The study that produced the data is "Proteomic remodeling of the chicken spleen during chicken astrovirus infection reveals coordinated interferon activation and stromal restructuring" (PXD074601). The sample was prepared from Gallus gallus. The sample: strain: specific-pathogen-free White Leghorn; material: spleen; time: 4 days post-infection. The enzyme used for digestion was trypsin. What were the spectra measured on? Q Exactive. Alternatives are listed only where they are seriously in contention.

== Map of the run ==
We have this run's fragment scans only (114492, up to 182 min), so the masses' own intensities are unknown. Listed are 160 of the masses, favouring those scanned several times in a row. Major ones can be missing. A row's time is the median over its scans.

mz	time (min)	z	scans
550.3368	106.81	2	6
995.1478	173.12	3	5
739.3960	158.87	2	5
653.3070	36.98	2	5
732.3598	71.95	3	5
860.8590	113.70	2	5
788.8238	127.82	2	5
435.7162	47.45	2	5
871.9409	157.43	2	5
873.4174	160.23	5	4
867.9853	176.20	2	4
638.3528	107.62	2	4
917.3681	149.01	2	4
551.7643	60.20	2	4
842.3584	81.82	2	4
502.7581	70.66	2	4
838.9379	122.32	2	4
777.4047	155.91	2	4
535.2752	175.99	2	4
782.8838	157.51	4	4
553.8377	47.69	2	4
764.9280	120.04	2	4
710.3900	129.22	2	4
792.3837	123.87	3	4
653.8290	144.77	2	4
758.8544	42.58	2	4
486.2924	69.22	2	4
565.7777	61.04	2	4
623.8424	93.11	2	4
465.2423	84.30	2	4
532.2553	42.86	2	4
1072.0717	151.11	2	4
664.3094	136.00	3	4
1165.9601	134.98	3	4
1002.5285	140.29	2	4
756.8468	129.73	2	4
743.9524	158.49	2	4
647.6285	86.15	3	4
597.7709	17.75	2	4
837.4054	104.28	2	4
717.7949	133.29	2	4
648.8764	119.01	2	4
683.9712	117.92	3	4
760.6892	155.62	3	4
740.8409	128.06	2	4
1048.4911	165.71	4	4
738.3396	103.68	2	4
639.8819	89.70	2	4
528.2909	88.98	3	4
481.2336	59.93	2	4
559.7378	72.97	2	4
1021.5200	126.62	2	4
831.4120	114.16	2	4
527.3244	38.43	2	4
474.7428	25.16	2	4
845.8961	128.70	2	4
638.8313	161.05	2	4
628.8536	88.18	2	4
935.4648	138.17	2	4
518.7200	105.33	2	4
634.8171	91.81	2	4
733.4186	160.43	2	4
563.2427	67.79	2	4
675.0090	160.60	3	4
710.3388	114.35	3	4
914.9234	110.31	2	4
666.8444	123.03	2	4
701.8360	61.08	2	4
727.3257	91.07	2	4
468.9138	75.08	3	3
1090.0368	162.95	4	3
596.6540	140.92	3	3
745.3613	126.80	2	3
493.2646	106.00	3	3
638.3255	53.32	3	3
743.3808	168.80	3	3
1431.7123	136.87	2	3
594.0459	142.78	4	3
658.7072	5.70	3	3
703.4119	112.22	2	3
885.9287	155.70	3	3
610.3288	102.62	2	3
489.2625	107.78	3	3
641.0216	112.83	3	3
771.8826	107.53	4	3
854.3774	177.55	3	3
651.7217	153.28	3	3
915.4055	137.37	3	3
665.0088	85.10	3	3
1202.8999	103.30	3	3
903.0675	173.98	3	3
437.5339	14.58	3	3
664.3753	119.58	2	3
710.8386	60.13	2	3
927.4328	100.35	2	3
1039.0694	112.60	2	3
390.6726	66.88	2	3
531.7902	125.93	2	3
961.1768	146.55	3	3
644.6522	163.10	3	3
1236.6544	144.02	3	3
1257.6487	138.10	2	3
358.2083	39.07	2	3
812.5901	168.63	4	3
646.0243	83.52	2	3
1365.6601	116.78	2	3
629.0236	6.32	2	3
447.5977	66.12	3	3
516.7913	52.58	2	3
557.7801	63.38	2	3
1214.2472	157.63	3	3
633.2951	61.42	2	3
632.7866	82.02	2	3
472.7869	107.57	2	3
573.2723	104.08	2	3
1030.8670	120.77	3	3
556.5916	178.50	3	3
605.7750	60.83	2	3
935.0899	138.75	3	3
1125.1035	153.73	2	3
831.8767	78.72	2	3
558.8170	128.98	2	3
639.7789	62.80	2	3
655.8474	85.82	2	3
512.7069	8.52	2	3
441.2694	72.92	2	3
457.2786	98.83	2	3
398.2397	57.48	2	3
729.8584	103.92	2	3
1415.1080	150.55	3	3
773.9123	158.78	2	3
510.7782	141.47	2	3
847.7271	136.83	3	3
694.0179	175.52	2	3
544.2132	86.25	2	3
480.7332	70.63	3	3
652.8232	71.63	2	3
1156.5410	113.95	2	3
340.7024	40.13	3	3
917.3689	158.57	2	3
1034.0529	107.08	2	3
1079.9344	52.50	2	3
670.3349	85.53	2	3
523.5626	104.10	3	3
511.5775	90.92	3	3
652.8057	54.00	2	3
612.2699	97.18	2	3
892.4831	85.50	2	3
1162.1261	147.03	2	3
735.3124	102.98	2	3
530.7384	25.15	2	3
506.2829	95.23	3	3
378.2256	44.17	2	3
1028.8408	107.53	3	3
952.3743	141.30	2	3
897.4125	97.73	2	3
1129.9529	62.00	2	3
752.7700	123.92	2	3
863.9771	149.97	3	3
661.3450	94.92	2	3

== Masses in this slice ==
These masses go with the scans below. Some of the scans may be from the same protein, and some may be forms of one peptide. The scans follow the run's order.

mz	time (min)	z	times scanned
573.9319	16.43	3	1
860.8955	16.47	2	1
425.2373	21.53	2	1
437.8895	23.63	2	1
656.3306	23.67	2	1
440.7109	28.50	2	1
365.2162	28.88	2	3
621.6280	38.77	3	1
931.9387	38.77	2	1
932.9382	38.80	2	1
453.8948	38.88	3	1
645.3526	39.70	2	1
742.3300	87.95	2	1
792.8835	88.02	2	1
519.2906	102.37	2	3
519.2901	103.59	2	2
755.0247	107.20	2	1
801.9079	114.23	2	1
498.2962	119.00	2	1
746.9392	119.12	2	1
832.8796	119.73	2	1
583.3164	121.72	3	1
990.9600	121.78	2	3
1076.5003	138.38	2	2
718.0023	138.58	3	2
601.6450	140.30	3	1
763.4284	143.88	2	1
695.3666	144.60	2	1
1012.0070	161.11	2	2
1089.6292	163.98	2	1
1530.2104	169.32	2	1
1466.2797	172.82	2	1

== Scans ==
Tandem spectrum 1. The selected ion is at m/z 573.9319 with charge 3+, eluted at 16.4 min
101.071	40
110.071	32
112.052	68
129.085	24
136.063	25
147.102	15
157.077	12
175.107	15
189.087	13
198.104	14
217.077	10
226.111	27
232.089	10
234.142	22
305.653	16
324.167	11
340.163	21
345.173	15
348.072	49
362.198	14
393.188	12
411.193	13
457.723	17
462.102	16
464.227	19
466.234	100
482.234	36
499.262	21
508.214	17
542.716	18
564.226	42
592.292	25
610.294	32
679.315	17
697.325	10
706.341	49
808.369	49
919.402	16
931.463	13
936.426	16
Identified fragments: y2 +SK 234.14 | y3 +Q 362.20 | y5 +TE 592.29 | y7 +TD 808.37 | y8 +Q 936.43 | b3 +HSV 324.17 | b4 +S 411.19 | b5 +A 482.23 | b6 +Q 610.29 | b6^2 305.65 | b7 +S 697.33 | y3-17 345.17 | y8-17 919.40 | b4-18 393.19 | b5-18 464.23 | b7-18 679.32 | b7-18^2 340.16 | immonium Q 101.07 | immonium H 110.07
Call: HSVSAQSSQTDTEQSK (0.99)

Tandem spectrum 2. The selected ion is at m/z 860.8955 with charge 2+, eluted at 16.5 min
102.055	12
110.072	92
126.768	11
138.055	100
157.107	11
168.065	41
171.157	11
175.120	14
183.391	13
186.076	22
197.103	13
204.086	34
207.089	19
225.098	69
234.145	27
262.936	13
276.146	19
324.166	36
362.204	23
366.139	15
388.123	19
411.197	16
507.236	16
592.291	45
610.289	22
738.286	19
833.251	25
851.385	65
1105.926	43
Identified fragments: y2 +SK 234.15 | y3 +Q 362.20 | y5 +TE 592.29 | b2 +HS 225.10 | b3 +V 324.17 | b4 +S 411.20 | b6 +AQ 610.29 | b10^2 507.24 | b2-18 207.09 | a2 197.10 | precursor-18^2 851.39 | immonium E 102.06 | immonium H 110.07
Call: HSVSAQSSQTDTEQSK with an M+1 precursor (0.99)

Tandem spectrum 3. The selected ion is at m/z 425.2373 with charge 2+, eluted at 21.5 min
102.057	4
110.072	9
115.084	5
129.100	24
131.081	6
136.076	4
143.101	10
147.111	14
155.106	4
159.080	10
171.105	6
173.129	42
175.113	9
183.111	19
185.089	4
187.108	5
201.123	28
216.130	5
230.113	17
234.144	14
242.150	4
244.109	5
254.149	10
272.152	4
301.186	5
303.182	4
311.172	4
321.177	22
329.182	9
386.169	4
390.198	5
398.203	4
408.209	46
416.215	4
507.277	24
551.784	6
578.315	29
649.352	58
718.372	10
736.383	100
Identified fragments: y1 +K 147.11 | y2 +S 234.14 | y3 +S 321.18 | y4 +S 408.21 | y5 +V 507.28 | y6 +A 578.32 | y7 +A 649.35 | y8 +S 736.38 | b2 +IS 201.12 | y4-18 390.20 | y8-18 718.37 | b2-18 183.11 | b3-18 254.15 | a2 173.13 | internal VS 187.11 | internal SAA 230.11 | internal AAV 242.15 | internal SAAV 329.18
Call: ISAAVSSSK (0.99)

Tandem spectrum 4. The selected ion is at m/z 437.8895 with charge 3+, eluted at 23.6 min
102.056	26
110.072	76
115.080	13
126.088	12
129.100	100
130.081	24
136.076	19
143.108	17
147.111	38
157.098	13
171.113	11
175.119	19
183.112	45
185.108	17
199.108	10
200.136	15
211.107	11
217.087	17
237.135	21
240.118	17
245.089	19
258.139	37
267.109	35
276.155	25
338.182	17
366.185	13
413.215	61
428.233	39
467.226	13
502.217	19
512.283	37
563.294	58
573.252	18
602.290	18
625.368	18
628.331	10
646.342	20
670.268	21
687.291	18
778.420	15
Identified fragments: y1 +K 147.11 | y2 +E 276.16 | y3 +H 413.22 | y4 +V 512.28 | y5 +L 625.37 | b4 502.22 | b5 +A 573.25 | b6 +N 687.29 | b6-17 670.27 | immonium E 102.06 | immonium H 110.07
Call: KDEEANLVHEK (0.99)

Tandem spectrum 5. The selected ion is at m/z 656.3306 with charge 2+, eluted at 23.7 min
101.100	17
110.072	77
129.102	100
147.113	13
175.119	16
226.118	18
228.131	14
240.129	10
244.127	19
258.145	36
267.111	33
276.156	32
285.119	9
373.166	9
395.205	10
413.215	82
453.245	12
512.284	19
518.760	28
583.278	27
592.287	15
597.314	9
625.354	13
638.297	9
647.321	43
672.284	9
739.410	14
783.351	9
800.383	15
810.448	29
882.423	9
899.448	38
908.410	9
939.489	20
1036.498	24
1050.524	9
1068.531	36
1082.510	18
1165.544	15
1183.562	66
The same neutral mass as scan 4, in a different charge state and at about the same time. Recurring here: scan 4's y1, y2, y3 and y4.
Identified fragments: y1 +K 147.11 | y2 +E 276.16 | y3 +H 413.22 | y4 +V 512.28 | y6 +NL 739.41 | y7 +A 810.45 | y8 +E 939.49 | y9 +E 1068.53 | y10 +D 1183.56 | y10^2 592.29 | b2 +KD 244.13 | b7 800.38 | b8 +V 899.45 | b9 +H 1036.50 | b9^2 518.76 | b10 +E 1165.54 | b10^2 583.28 | y1-18 129.10 | y2-18 258.15 | y3-18 395.21 | y9-18 1050.52 | b2-18 226.12 | b7-17 783.35 | b8-17 882.42 | precursor-18^2 647.32 | internal HE 267.11 | immonium H 110.07
Call: KDEEANLVHEK (0.99)

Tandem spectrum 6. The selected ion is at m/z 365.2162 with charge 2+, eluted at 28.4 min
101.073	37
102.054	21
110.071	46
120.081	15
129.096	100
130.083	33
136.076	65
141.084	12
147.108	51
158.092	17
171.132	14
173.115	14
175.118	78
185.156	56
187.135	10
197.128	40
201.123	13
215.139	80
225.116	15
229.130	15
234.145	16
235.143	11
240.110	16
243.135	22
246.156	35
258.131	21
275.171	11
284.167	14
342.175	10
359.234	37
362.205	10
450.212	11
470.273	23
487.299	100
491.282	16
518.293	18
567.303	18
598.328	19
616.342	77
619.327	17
Identified fragments: y1 +R 175.12 | y2 +A 246.16 | y3 +I 359.23 | y5 +AG 487.30 | y6 +E 616.34 | b2 +LE 243.14 | y1-17 158.09 | y2-17 229.13 | y5-17 470.27 | y6-18 598.33 | a2 215.14 | immonium E 102.05
Call: LEAGIAR (0.98)

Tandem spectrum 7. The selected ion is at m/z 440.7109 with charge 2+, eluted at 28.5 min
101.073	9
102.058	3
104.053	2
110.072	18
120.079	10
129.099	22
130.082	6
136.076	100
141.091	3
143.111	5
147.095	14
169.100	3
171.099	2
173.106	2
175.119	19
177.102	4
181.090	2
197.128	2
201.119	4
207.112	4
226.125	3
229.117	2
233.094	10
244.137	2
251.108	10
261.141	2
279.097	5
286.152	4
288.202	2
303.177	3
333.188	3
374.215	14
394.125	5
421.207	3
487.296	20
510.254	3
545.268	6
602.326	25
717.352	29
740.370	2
Identified fragments: y1 +R 175.12 | y2 +Q 303.18 | y3 +A 374.22 | y4 +L 487.30 | y5 +D 602.33 | y6 +D 717.35 | b2 +YD 279.10 | b3 +D 394.13 | y2-17 286.15 | internal DL 229.12 | immonium Y 136.08
Call: YDDLAQR (0.99)

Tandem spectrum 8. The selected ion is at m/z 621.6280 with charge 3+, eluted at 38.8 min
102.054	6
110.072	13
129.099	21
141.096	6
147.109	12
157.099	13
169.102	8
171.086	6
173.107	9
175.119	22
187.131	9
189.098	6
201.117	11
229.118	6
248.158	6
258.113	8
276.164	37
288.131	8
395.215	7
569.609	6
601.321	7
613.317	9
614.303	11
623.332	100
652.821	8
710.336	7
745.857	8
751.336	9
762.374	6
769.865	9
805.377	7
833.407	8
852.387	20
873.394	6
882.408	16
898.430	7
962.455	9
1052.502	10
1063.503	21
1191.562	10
Identified fragments: y1 +R 175.12 | y2 +T 276.16 | y6 762.37 | y7 +A 833.41 | y8 +E 962.46 | y9 +T 1063.50 | y10 +Q 1191.56 | y11^2 +L 652.82 | y12^2 +D 710.34 | y13^2 +A 745.86 | y16^2 +GDT 882.41 | b2 +VG 157.10 | y16-18^2 873.39 | immonium E 102.05
Call: VGDTADLQTEANKEDTR (0.99)

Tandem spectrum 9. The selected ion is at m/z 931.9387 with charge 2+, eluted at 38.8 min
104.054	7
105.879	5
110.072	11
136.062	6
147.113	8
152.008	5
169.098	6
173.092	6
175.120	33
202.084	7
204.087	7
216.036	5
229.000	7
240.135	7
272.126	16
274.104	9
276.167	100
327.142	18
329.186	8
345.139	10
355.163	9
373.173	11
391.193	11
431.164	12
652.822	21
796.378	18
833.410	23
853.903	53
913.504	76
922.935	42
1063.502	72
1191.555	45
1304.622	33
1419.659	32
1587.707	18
Same neutral mass as scan 8, at another charge and at about the same time. The peaks in common include scan 8's y1, y2, y7, y9, y10 and y11^2.
Identified fragments: y1 +R 175.12 | y2 +T 276.17 | y3 +D 391.19 | y7 833.41 | y9 +TE 1063.50 | y10 +Q 1191.56 | y11 +L 1304.62 | y11^2 652.82 | y12 +D 1419.66 | y14^2 +TA 796.38 | y15^2 +D 853.90 | b3 +VGD 272.13 | b4 +T 373.17 | b15 1587.71 | b4-18 355.16 | precursor-18^2 922.94 | internal TA 173.09 | internal GDT 274.10 | internal GDTA 345.14
Call: VGDTADLQTEANKEDTR (0.99)

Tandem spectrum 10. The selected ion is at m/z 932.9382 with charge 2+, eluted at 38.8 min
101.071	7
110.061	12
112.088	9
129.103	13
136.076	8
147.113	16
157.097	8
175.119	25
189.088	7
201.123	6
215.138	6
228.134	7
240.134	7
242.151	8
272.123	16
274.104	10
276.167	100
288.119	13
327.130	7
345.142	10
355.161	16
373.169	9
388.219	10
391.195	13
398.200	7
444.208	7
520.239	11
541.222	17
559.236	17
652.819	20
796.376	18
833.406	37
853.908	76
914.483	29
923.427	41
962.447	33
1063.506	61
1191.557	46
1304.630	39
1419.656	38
Identified fragments: y1 +R 175.12 | y2 +T 276.17 | y3 +D 391.20 | y4 +E 520.24 | y7 +ANK 833.41 | y8 +E 962.45 | y9 +T 1063.51 | y10 +Q 1191.56 | y11 +L 1304.63 | y11^2 652.82 | y12 +D 1419.66 | y14^2 +TA 796.38 | y15^2 +D 853.91 | b2 +VG 157.10 | b3 +D 272.12 | b4 +T 373.17 | b5 +A 444.21 | b6 +D 559.24 | b4-18 355.16 | b6-18 541.22 | a2 129.10 | precursor-17^2 923.43 | internal LQ 242.15 | internal GDT 274.10 | internal DTA 288.12 | internal GDTA 345.14 | immonium Q 101.07 | immonium R-17 112.09
Call: VGDTADLQTEANKEDTR with an M+2 precursor (0.99)

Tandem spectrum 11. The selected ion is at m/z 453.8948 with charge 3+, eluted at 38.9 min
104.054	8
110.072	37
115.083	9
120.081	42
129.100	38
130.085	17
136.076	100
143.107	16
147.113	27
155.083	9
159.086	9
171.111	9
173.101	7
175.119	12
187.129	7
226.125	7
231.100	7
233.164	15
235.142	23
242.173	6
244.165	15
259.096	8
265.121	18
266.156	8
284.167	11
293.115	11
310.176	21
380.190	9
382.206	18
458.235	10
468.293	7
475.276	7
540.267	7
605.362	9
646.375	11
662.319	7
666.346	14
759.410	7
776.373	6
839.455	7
Identified fragments: y1 +K 147.11 | y4 +ALH 468.29 | y7 +AYH 839.46 | y1-17 130.09 | y9-18^2 540.27 | a2 235.14 | immonium H 110.07 | immonium Y 136.08
Call: VYEEAYHALHK (0.99)

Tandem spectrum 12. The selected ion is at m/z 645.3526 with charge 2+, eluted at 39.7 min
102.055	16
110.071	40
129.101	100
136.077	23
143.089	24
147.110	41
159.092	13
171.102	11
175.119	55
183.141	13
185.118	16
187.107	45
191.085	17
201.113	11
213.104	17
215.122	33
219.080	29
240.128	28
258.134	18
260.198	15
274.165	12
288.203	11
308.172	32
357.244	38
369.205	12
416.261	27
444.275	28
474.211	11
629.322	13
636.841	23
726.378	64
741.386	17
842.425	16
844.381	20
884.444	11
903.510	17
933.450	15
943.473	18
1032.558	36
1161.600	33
Identified fragments: y2 +LK 260.20 | y3 +P 357.24 | y4 +S 444.28 | y9 903.51 | y10 +E 1032.56 | y11 +E 1161.60 | b4 474.21 | b9 933.45 | y1-18 129.10 | precursor-17^2 636.84 | immonium E 102.06
Call: KEESSTALSPLK (0.99)

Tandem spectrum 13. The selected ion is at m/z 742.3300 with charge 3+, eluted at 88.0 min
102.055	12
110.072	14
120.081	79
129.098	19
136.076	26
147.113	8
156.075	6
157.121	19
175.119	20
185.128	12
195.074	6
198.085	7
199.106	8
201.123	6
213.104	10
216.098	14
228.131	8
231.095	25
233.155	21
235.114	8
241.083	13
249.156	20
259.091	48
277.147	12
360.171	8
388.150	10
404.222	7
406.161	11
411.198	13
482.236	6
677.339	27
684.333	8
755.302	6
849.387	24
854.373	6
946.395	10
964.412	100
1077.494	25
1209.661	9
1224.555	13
Identified fragments: nothing assigned
Call: not identified

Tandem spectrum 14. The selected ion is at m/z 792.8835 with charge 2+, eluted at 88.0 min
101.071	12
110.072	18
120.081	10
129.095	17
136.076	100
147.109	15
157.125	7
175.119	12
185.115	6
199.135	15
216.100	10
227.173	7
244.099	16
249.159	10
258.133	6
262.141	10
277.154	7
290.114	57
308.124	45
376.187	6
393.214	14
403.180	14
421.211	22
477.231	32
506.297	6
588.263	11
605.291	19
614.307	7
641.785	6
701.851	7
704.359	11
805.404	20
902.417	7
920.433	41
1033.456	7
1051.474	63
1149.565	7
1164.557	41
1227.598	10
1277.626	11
Identified fragments: y2 +DK 262.14 | y4 +SQ 477.23 | y5 +Q 605.29 | y6 +V 704.36 | y7 +T 805.40 | y8 +D 920.43 | y9 +M 1051.47 | y10 +L 1164.56 | b3 +GSY 308.12 | b4 +L 421.21 | y5-17 588.26 | y8-18 902.42 | y9-18 1033.46 | b3-18 290.11 | a4 393.21 | internal QS 216.10 | internal YL-28 249.16 | internal YL 277.15 | immonium Q 101.07 | immonium Y 136.08
Call: GSYLLMDTVQSQDK (0.99)

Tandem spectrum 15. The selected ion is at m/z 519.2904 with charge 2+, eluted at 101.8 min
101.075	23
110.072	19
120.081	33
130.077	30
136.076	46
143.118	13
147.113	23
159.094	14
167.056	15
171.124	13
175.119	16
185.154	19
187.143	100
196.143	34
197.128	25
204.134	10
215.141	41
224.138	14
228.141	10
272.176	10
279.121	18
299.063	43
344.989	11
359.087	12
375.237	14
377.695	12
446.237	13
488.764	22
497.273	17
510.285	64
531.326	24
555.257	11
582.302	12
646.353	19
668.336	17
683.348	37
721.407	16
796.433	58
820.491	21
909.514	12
Identified fragments: y1 +R 175.12 | y5 683.35 | y6 +L 796.43 | y7 +L 909.51 | b2-18 224.14 | precursor-18^2 510.29 | immonium H 110.07
Call: QLLEEHIR (0.99)

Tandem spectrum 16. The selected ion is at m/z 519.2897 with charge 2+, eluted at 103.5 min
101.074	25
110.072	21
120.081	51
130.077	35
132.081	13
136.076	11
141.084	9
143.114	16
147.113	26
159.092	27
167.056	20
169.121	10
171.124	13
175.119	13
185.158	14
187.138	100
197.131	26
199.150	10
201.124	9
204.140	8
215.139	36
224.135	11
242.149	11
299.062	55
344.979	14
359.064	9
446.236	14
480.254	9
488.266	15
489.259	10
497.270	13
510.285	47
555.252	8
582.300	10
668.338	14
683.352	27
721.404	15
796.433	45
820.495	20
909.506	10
The same precursor as scan 15, but 2 min later. Recurring here: scan 15's y1, y5, y6 and y7.
Identified fragments: y1 +R 175.12 | y5 683.35 | y6 +L 796.43 | y7 +L 909.51 | b2 +QL 242.15 | b2-18 224.14 | precursor-18^2 510.29 | immonium H 110.07
Call: QLLEEHIR (0.95)

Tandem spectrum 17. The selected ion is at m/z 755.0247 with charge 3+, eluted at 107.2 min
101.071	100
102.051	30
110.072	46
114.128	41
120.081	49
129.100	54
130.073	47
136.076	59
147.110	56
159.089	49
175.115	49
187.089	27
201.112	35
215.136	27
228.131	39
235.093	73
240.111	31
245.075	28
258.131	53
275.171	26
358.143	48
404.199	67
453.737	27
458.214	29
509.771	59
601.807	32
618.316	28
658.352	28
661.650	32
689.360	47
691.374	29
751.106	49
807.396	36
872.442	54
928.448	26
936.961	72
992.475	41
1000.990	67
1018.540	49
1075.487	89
Identified fragments: y1 +K 147.11 | y2 +Q 275.17 | y5 +NTQ 618.32 | y6 +A 689.36 | y10^2 601.81 | y11^2 +L 658.35 | y14^2 +NQW 872.44 | y15^2 +E 936.96 | y16^2 +Q 1000.99 | y17^2 +C[Methylthio] 1075.49 | y1-18 129.10 | y15-17^2 928.45 | y16-17^2 992.48 | b2-18 245.08 | a2 235.09 | immonium Q 101.07 | immonium W 159.09
Call: LC[Methylthio]QENQWLRDELANTQQK (0.99)

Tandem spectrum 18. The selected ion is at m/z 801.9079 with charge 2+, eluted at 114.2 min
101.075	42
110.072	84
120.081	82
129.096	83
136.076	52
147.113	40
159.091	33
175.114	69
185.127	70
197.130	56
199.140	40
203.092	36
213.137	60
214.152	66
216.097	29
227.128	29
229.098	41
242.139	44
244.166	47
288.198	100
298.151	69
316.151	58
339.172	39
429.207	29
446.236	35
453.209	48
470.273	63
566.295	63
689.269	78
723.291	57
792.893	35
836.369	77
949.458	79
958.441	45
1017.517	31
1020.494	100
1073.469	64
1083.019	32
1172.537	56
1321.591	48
Identified fragments: y1 +K 147.11 | y4 +NQG 446.24 | y6 +C[Methylthio]Q 723.29 | y7 +L 836.37 | y8 +L 949.46 | y9 +A 1020.49 | y4-17 429.21 | b4-17 453.21 | b5-17 566.30 | a2 214.15 | precursor-18^2 792.89
Call: QLNNLALLC[Methylthio]QNQGK (0.90)

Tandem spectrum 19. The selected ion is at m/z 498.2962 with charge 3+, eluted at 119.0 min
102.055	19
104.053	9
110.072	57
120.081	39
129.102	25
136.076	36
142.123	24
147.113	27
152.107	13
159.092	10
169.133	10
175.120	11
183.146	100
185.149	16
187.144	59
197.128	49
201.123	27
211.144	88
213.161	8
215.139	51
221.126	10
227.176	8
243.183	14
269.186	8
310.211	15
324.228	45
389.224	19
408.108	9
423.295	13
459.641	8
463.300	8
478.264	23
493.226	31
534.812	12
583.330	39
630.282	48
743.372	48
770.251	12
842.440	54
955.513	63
Identified fragments: y1 +K 147.11 | y5 493.23 | y6 +H 630.28 | y7 +L 743.37 | y8 +V 842.44 | y9 +L 955.51 | y9^2 478.26 | y10^2 +I 534.81 | y11^2 +P 583.33 | y11^3 389.22 | b2 +LT 215.14 | y1-18 129.10 | b2-18 197.13 | b3-18 310.21 | a2 187.14 | internal LP 211.14 | internal LV 213.16 | internal IL 227.18 | internal LPI 324.23 | internal PILV 423.30 | internal LVLH 463.30 | immonium H 110.07
Call: LTLPILVLHGSSDK (0.99)

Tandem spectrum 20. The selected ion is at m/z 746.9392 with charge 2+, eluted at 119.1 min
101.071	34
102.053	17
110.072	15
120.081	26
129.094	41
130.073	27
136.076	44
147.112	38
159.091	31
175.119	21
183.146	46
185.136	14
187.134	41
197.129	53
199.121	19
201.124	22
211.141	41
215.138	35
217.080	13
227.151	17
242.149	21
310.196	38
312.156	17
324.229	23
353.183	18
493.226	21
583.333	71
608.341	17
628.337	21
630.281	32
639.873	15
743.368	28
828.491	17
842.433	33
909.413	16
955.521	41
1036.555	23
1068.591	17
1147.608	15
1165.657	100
The same neutral mass as scan 19, at another charge and at about the same time. Shared peaks include scan 19's b2, y1, y5, y6, y7, y8, y9 and y11^2.
Identified fragments: y1 +K 147.11 | y5 493.23 | y6 +H 630.28 | y7 +L 743.37 | y8 +V 842.43 | y9 +L 955.52 | y10 +I 1068.59 | y11 +P 1165.66 | y11^2 583.33 | y12^2 +L 639.87 | b2 +LT 215.14 | b2-18 197.13 | internal LPI 324.23 | immonium H 110.07
Call: LTLPILVLHGSSDK (0.99)

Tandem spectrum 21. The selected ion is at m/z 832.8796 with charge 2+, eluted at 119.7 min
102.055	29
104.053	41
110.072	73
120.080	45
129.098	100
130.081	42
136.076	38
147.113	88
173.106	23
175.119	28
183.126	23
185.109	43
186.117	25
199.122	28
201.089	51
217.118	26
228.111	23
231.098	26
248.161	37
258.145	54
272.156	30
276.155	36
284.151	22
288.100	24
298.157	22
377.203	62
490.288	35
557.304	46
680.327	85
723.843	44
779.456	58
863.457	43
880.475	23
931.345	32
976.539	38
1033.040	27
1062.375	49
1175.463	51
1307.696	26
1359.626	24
Identified fragments: y1 +K 147.11 | y2 +E 276.16 | y3 +T 377.20 | y4 +L 490.29 | y7 +EMI 863.46 | y8 +I 976.54 | y9^2 +H 557.30 | y11^2 +PC[Methylthio] 680.33 | y12^2 +S 723.84 | b8 931.35 | b10 +MI 1175.46 | y2-18 258.15 | b3-18 288.10 | internal TE 231.10 | immonium E 102.06 | immonium M 104.05 | immonium H 110.07
Call: MSSPC[Methylthio]HIEMILTEK (0.99)

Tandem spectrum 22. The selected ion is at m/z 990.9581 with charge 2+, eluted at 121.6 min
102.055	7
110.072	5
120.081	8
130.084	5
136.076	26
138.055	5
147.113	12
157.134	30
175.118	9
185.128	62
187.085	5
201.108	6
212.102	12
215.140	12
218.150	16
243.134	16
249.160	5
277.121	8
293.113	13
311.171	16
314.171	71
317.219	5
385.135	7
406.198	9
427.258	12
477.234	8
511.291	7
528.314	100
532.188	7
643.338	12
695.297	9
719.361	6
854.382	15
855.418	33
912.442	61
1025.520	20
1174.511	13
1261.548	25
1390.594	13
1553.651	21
Identified fragments: y1 +K 147.11 | y2 +A 218.15 | y3 +V 317.22 | y5 +PN 528.31 | y6 +D 643.34 | y8 +PD 855.42 | y9 +G 912.44 | y10 +L 1025.52 | y11 +C[Methylthio] 1174.51 | y12 +S 1261.55 | y13 +E 1390.59 | y14 +Y 1553.65 | b2 +AL 185.13 | b3 +E 314.17 | b4 +I 427.26 | b6 +YE 719.36 | y1-17 130.08 | y5-17 511.29 | a2 157.13 | internal PN 212.10 | internal LE-28 215.14 | internal LE 243.13 | internal YE 293.11 | internal PNV 311.17 | internal GPDD 385.14 | internal EIY 406.20 | immonium E 102.06 | immonium Y 136.08
Call: ALEIYESC[Methylthio]LGPDDPNVAK with an M+1 precursor (0.99)

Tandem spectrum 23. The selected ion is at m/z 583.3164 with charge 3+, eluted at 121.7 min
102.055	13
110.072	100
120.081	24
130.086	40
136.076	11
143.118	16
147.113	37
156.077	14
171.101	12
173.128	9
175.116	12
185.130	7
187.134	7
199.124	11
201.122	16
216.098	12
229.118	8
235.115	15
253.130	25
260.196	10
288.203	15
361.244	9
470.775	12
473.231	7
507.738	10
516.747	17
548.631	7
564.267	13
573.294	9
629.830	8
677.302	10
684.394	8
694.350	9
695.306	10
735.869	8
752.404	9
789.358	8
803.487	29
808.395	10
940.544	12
Identified fragments: y1 +K 147.11 | y2 +I 260.20 | y3 +T 361.24 | y7 803.49 | y8 +H 940.54 | y8^2 470.78 | y12^2 684.39 | b6 695.31 | b7 +L 808.40 | b8^2 +H 473.23 | b9^2 +S 516.75 | b10^2 +L 573.29 | b11^2 +L 629.83 | b12^2 +E 694.35 | y1-17 130.09 | b6-18 677.30 | b9-18^2 507.74 | b13-18^2 735.87 | a2 216.10 | internal SI-28 173.13 | internal SI 201.12 | immonium E 102.06 | immonium H 110.07
Call: NEHNSILHSLLETIK (0.99)

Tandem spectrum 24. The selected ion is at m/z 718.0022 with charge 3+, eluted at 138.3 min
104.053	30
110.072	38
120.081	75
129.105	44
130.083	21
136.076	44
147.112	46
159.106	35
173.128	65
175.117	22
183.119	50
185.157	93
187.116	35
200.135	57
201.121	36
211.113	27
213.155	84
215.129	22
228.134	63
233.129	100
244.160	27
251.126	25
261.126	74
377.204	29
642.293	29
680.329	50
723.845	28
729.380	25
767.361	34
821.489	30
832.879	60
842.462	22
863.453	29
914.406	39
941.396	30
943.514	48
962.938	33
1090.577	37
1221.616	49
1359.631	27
Relative to scan 21, this peptide measures about 487.24 Da heavier. Shared peaks include that scan's y1, y3, y7, y11^2 and y12^2.
Identified fragments: y1 +K 147.11 | y3 +TE 377.20 | y7 863.45 | y11 1359.63 | y11^2 680.33 | y12^2 +S 723.85 | y13^2 +S 767.36 | y14^2 +M 832.88 | y15^2 +Y 914.41 | y16^2 +P 962.94 | y16^3 642.29 | b2 +IN 228.13 | immonium M 104.05 | immonium H 110.07 | immonium Y 136.08
Call: INPYMSSPC[Methylthio]HIEMILTEK (0.99)

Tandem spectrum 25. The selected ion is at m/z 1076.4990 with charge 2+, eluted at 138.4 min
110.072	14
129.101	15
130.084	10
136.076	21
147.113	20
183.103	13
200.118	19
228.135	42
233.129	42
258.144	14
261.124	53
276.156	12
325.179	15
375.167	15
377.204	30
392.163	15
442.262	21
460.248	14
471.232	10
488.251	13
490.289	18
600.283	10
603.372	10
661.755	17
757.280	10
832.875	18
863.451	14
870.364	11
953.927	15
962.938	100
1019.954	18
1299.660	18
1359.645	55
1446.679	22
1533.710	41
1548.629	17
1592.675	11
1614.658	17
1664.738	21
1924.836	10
Same neutral mass as scan 24, in a different charge state and at about the same time. The peaks in common include that scan's b2, y1, y3, y7, y11, y14^2 and y16^2.
Identified fragments: y1 +K 147.11 | y2 +E 276.16 | y3 +T 377.20 | y4 +L 490.29 | y5 +I 603.37 | y7 +EM 863.45 | y11 1359.65 | y12 +S 1446.68 | y13 +S 1533.71 | y14 +M 1664.74 | y14^2 832.88 | y16^2 +PY 962.94 | y17^2 +N 1019.95 | b2 +IN 228.14 | b4 +PY 488.25 | y1-18 129.10 | y1-17 130.08 | y2-18 258.14 | y16-18^2 953.93 | internal PY-28 233.13 | internal PY 261.12 | internal NPY 375.17 | internal PYM 392.16 | internal PC[Methylthio]HIEM 757.28 | immonium H 110.07 | immonium Y 136.08
Call: INPYMSSPC[Methylthio]HIEMILTEK (0.99)

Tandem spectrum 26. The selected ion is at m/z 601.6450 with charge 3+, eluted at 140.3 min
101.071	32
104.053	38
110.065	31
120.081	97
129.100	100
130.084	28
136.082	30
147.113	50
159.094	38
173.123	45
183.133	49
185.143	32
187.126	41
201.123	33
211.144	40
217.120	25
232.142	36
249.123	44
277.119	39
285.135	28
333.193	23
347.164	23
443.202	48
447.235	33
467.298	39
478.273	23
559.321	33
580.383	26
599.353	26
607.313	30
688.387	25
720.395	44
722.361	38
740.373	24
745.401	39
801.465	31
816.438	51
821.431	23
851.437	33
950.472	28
Identified fragments: y1 +K 147.11 | y2 +W 333.19 | y3 +N 447.24 | y6 +NFL 821.43 | y7 +E 950.47 | b2 +FH 285.14 | b4 +GT 443.20 | b7 +PVT 740.37 | y1-18 129.10 | y1-17 130.08 | b7-18 722.36 | immonium F 120.08 | immonium W 159.09
Call: FHGTPVTIENFLNWK (0.99)

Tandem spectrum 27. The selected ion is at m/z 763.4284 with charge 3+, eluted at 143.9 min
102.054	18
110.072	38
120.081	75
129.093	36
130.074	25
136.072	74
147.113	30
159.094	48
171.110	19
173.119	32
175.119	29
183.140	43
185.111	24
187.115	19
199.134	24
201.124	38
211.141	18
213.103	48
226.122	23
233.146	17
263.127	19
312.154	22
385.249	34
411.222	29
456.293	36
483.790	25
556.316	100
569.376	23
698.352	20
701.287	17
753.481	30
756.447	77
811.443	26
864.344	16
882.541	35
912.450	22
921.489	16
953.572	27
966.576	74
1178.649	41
Identified fragments: y1 +R 175.12 | y5 556.32 | y7 +SI 756.45 | y9 +PI 966.58 | y9^2 483.79 | y11 +PD 1178.65 | b3 +DPV 312.15 | b4 +V 411.22 | b9-18 921.49
Call: DPVVLQSLSVAPDPISIPGNLR with an M+1 precursor (0.90)

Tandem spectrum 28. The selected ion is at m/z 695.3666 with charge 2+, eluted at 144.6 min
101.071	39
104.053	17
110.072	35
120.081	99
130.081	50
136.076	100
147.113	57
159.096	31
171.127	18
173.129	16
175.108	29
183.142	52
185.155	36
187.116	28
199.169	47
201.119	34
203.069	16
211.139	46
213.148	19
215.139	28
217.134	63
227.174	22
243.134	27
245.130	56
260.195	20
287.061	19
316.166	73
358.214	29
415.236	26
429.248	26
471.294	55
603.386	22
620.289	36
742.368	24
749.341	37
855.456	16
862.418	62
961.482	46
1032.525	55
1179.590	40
Identified fragments: y1 +K 147.11 | y2 +I 260.20 | y4 +PN 471.29 | y5 +C[Methylthio] 620.29 | y6 +E 749.34 | y7 +L 862.42 | y8 +V 961.48 | y9 +A 1032.53 | y10 +F 1179.59 | b3 +LPF 358.21 | b4 +A 429.25 | internal PFA 316.17 | internal PFAV 415.24 | immonium F 120.08
Call: LPFAVLEC[Methylthio]PNIK (0.99)

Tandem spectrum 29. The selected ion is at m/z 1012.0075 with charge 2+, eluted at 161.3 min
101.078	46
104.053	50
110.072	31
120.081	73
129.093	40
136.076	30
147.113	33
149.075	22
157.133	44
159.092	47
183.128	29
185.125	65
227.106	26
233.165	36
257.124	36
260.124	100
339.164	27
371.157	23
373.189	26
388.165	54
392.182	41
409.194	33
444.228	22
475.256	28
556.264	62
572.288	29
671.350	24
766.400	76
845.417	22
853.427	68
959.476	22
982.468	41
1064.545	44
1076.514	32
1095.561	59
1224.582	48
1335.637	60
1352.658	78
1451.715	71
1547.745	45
Identified fragments: y1 +K 147.11 | y3 +C[Methylthio]L 409.19 | y4 +F 556.26 | y6 +PI 766.40 | y7 +S 853.43 | y8 +E 982.47 | y9 +L 1095.56 | y10 +E 1224.58 | y11 +Q 1352.66 | y12 +V 1451.72 | b2 +AI 185.13 | b4 +MQ 444.23 | b5 +Q 572.29 | b6 +V 671.35 | y11-17 1335.64 | y14-18^2 845.42 | a2 157.13 | internal QQ 257.12 | internal IMQ 373.19 | internal MQQ 388.17 | immonium M 104.05 | immonium F 120.08
Call: AIMQQVQELESPIFC[Methylthio]LK (0.99)

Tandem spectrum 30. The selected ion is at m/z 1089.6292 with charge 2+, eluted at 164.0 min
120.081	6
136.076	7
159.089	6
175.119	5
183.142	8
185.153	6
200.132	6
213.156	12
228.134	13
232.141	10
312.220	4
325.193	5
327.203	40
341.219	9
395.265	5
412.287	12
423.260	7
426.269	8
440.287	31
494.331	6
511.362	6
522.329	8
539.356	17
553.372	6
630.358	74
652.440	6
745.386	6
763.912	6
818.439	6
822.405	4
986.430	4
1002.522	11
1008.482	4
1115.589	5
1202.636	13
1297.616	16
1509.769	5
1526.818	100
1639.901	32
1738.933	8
Identified fragments: y1 +R 175.12 | y6 630.36 | y7 +D 745.39 | y10 +GSI 1002.52 | y12 +SL 1202.64 | y15 +PNL 1526.82 | y15^2 763.91 | y16 +L 1639.90 | b3 +VLN 327.20 | b4 +L 440.29 | b5 +V 539.36 | b6 +L 652.44 | b4-17 423.26 | b5-17 522.33 | a5 511.36 | internal LN 228.13 | internal LNL 341.22
Call: VLNLVLPNLSLGSIDPSAISR (0.99)

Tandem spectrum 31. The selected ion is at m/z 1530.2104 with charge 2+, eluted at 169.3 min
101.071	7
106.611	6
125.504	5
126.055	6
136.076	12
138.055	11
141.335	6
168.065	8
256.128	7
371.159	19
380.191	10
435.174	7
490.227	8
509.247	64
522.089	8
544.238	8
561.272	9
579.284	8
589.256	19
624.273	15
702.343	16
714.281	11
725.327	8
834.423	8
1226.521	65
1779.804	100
Identified fragments: y4 509.25 | y5 +N[Deamidated] 624.27 | y6 +T 725.33 | y10 1226.52 | y15 1779.80 | b6 579.28 | b6-18 561.27 | a2 101.07 | internal PAS 256.13 | internal PASD 371.16 | immonium Y 136.08
Call: AGSYSLPASDFALPDVELPSWMTN[Deamidated]GNYR (0.60)

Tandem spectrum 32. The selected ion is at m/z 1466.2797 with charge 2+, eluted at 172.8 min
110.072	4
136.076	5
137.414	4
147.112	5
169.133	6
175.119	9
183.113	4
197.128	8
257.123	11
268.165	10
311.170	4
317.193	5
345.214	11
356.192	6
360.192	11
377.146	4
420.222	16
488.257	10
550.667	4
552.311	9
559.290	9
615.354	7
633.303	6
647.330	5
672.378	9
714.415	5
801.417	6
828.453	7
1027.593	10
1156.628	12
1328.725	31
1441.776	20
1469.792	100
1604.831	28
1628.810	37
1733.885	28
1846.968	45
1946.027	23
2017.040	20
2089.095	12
Identified fragments: nothing assigned
Call: no peptide assigned

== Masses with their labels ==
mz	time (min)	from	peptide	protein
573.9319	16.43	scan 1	HSVSAQSSQTDTEQSK	RRP1B protein (Q5F481)
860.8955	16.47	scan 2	HSVSAQSSQTDTEQSK with an M+1 precursor	RRP1B protein (Q5F481)
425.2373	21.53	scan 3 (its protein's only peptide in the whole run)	ISAAVSSSK	GM2A (rests on one peptide)
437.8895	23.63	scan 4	KDEEANLVHEK	KLC2
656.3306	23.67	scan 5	KDEEANLVHEK	KLC2
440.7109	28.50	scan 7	YDDLAQR	MGLL
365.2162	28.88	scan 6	LEAGIAR	UNC13D
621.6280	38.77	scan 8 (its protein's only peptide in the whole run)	VGDTADLQTEANKEDTR	OGFR (rests on one peptide)
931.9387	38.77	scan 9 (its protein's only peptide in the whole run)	VGDTADLQTEANKEDTR	OGFR (rests on one peptide)
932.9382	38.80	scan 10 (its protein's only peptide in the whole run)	VGDTADLQTEANKEDTR with an M+2 precursor	OGFR (rests on one peptide)
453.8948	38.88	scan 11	VYEEAYHALHK	MGLL
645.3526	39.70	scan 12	KEESSTALSPLK	RRP1B protein (Q5F481)
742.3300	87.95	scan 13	unlabelled	-
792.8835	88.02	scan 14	GSYLLMDTVQSQDK	MGLL
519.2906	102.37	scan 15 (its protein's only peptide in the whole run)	QLLEEHIR	FAM81A (rests on one peptide)
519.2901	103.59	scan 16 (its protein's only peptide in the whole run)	QLLEEHIR	FAM81A (rests on one peptide)
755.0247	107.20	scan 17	LC[Methylthio]QENQWLRDELANTQQK	KLC2
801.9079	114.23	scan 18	QLNNLALLC[Methylthio]QNQGK	KLC2
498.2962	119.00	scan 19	LTLPILVLHGSSDK	MGLL
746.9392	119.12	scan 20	LTLPILVLHGSSDK	MGLL
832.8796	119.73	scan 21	MSSPC[Methylthio]HIEMILTEK	Large ribosomal subunit protein uL22 (A0A1D5PR40)
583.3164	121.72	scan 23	NEHNSILHSLLETIK	KLC2
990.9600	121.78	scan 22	ALEIYESC[Methylthio]LGPDDPNVAK with an M+1 precursor	KLC2
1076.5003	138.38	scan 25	INPYMSSPC[Methylthio]HIEMILTEK	Large ribosomal subunit protein uL22 (A0A1D5PR40)
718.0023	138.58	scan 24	INPYMSSPC[Methylthio]HIEMILTEK	Large ribosomal subunit protein uL22 (A0A1D5PR40)
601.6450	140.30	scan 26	FHGTPVTIENFLNWK	RWDD1
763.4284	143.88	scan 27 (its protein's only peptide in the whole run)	DPVVLQSLSVAPDPISIPGNLR with an M+1 precursor	GM2A (rests on one peptide)
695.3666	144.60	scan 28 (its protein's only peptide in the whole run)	LPFAVLEC[Methylthio]PNIK	OSTC (rests on one peptide)
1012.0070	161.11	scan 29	AIMQQVQELESPIFC[Methylthio]LK	UNC13D
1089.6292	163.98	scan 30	VLNLVLPNLSLGSIDPSAISR	MGLL
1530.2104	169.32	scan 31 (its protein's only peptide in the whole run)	AGSYSLPASDFALPDVELPSWMTN[Deamidated]GNYR (uncertain)	GM2A, if the peptide is right (rests on one peptide)
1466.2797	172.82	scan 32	unlabelled	-

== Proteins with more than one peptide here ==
- Scans 1, 2 and 12: 2 peptides of RRP1B protein (RCJMB04_2g2, Q5F481). These scans cover residues 464-479 and 620-631 of its 755 residues.
- Scans 3 and 27: 2 peptides of Ganglioside GM2 activator (GM2A, A0A8V0Z086). These scans cover residues 53-83 of its 202 residues. Scan 31 may belong here too.
- Scans 4, 5, 17, 18, 22 and 23: 5 peptides of Kinesin light chain (KLC2, A0A8V0Z790). These scans cover residues 36-50, 54-64, 109-126, 337-350 and 361-378 of its 633 residues.
- Scans 6 and 29: 2 peptides of Unc-13 homolog D (UNC13D, A0A8V1AQ62). These scans cover residues 78-94 and 746-752 of its 1111 residues.
- Scans 7, 11, 14, 19, 20 and 30: 5 peptides of Monoglyceride lipase (MGLL, A0A3Q2U9E5). These scans cover residues 69-75, 177-197, 238-251, 257-270 and 274-284 of its 314 residues.
- Scans 21, 24 and 25: 2 peptides of Large ribosomal subunit protein uL22 (LOC107049046, A0A1D5PR40). These scans cover residues 136-153 of its 184 residues.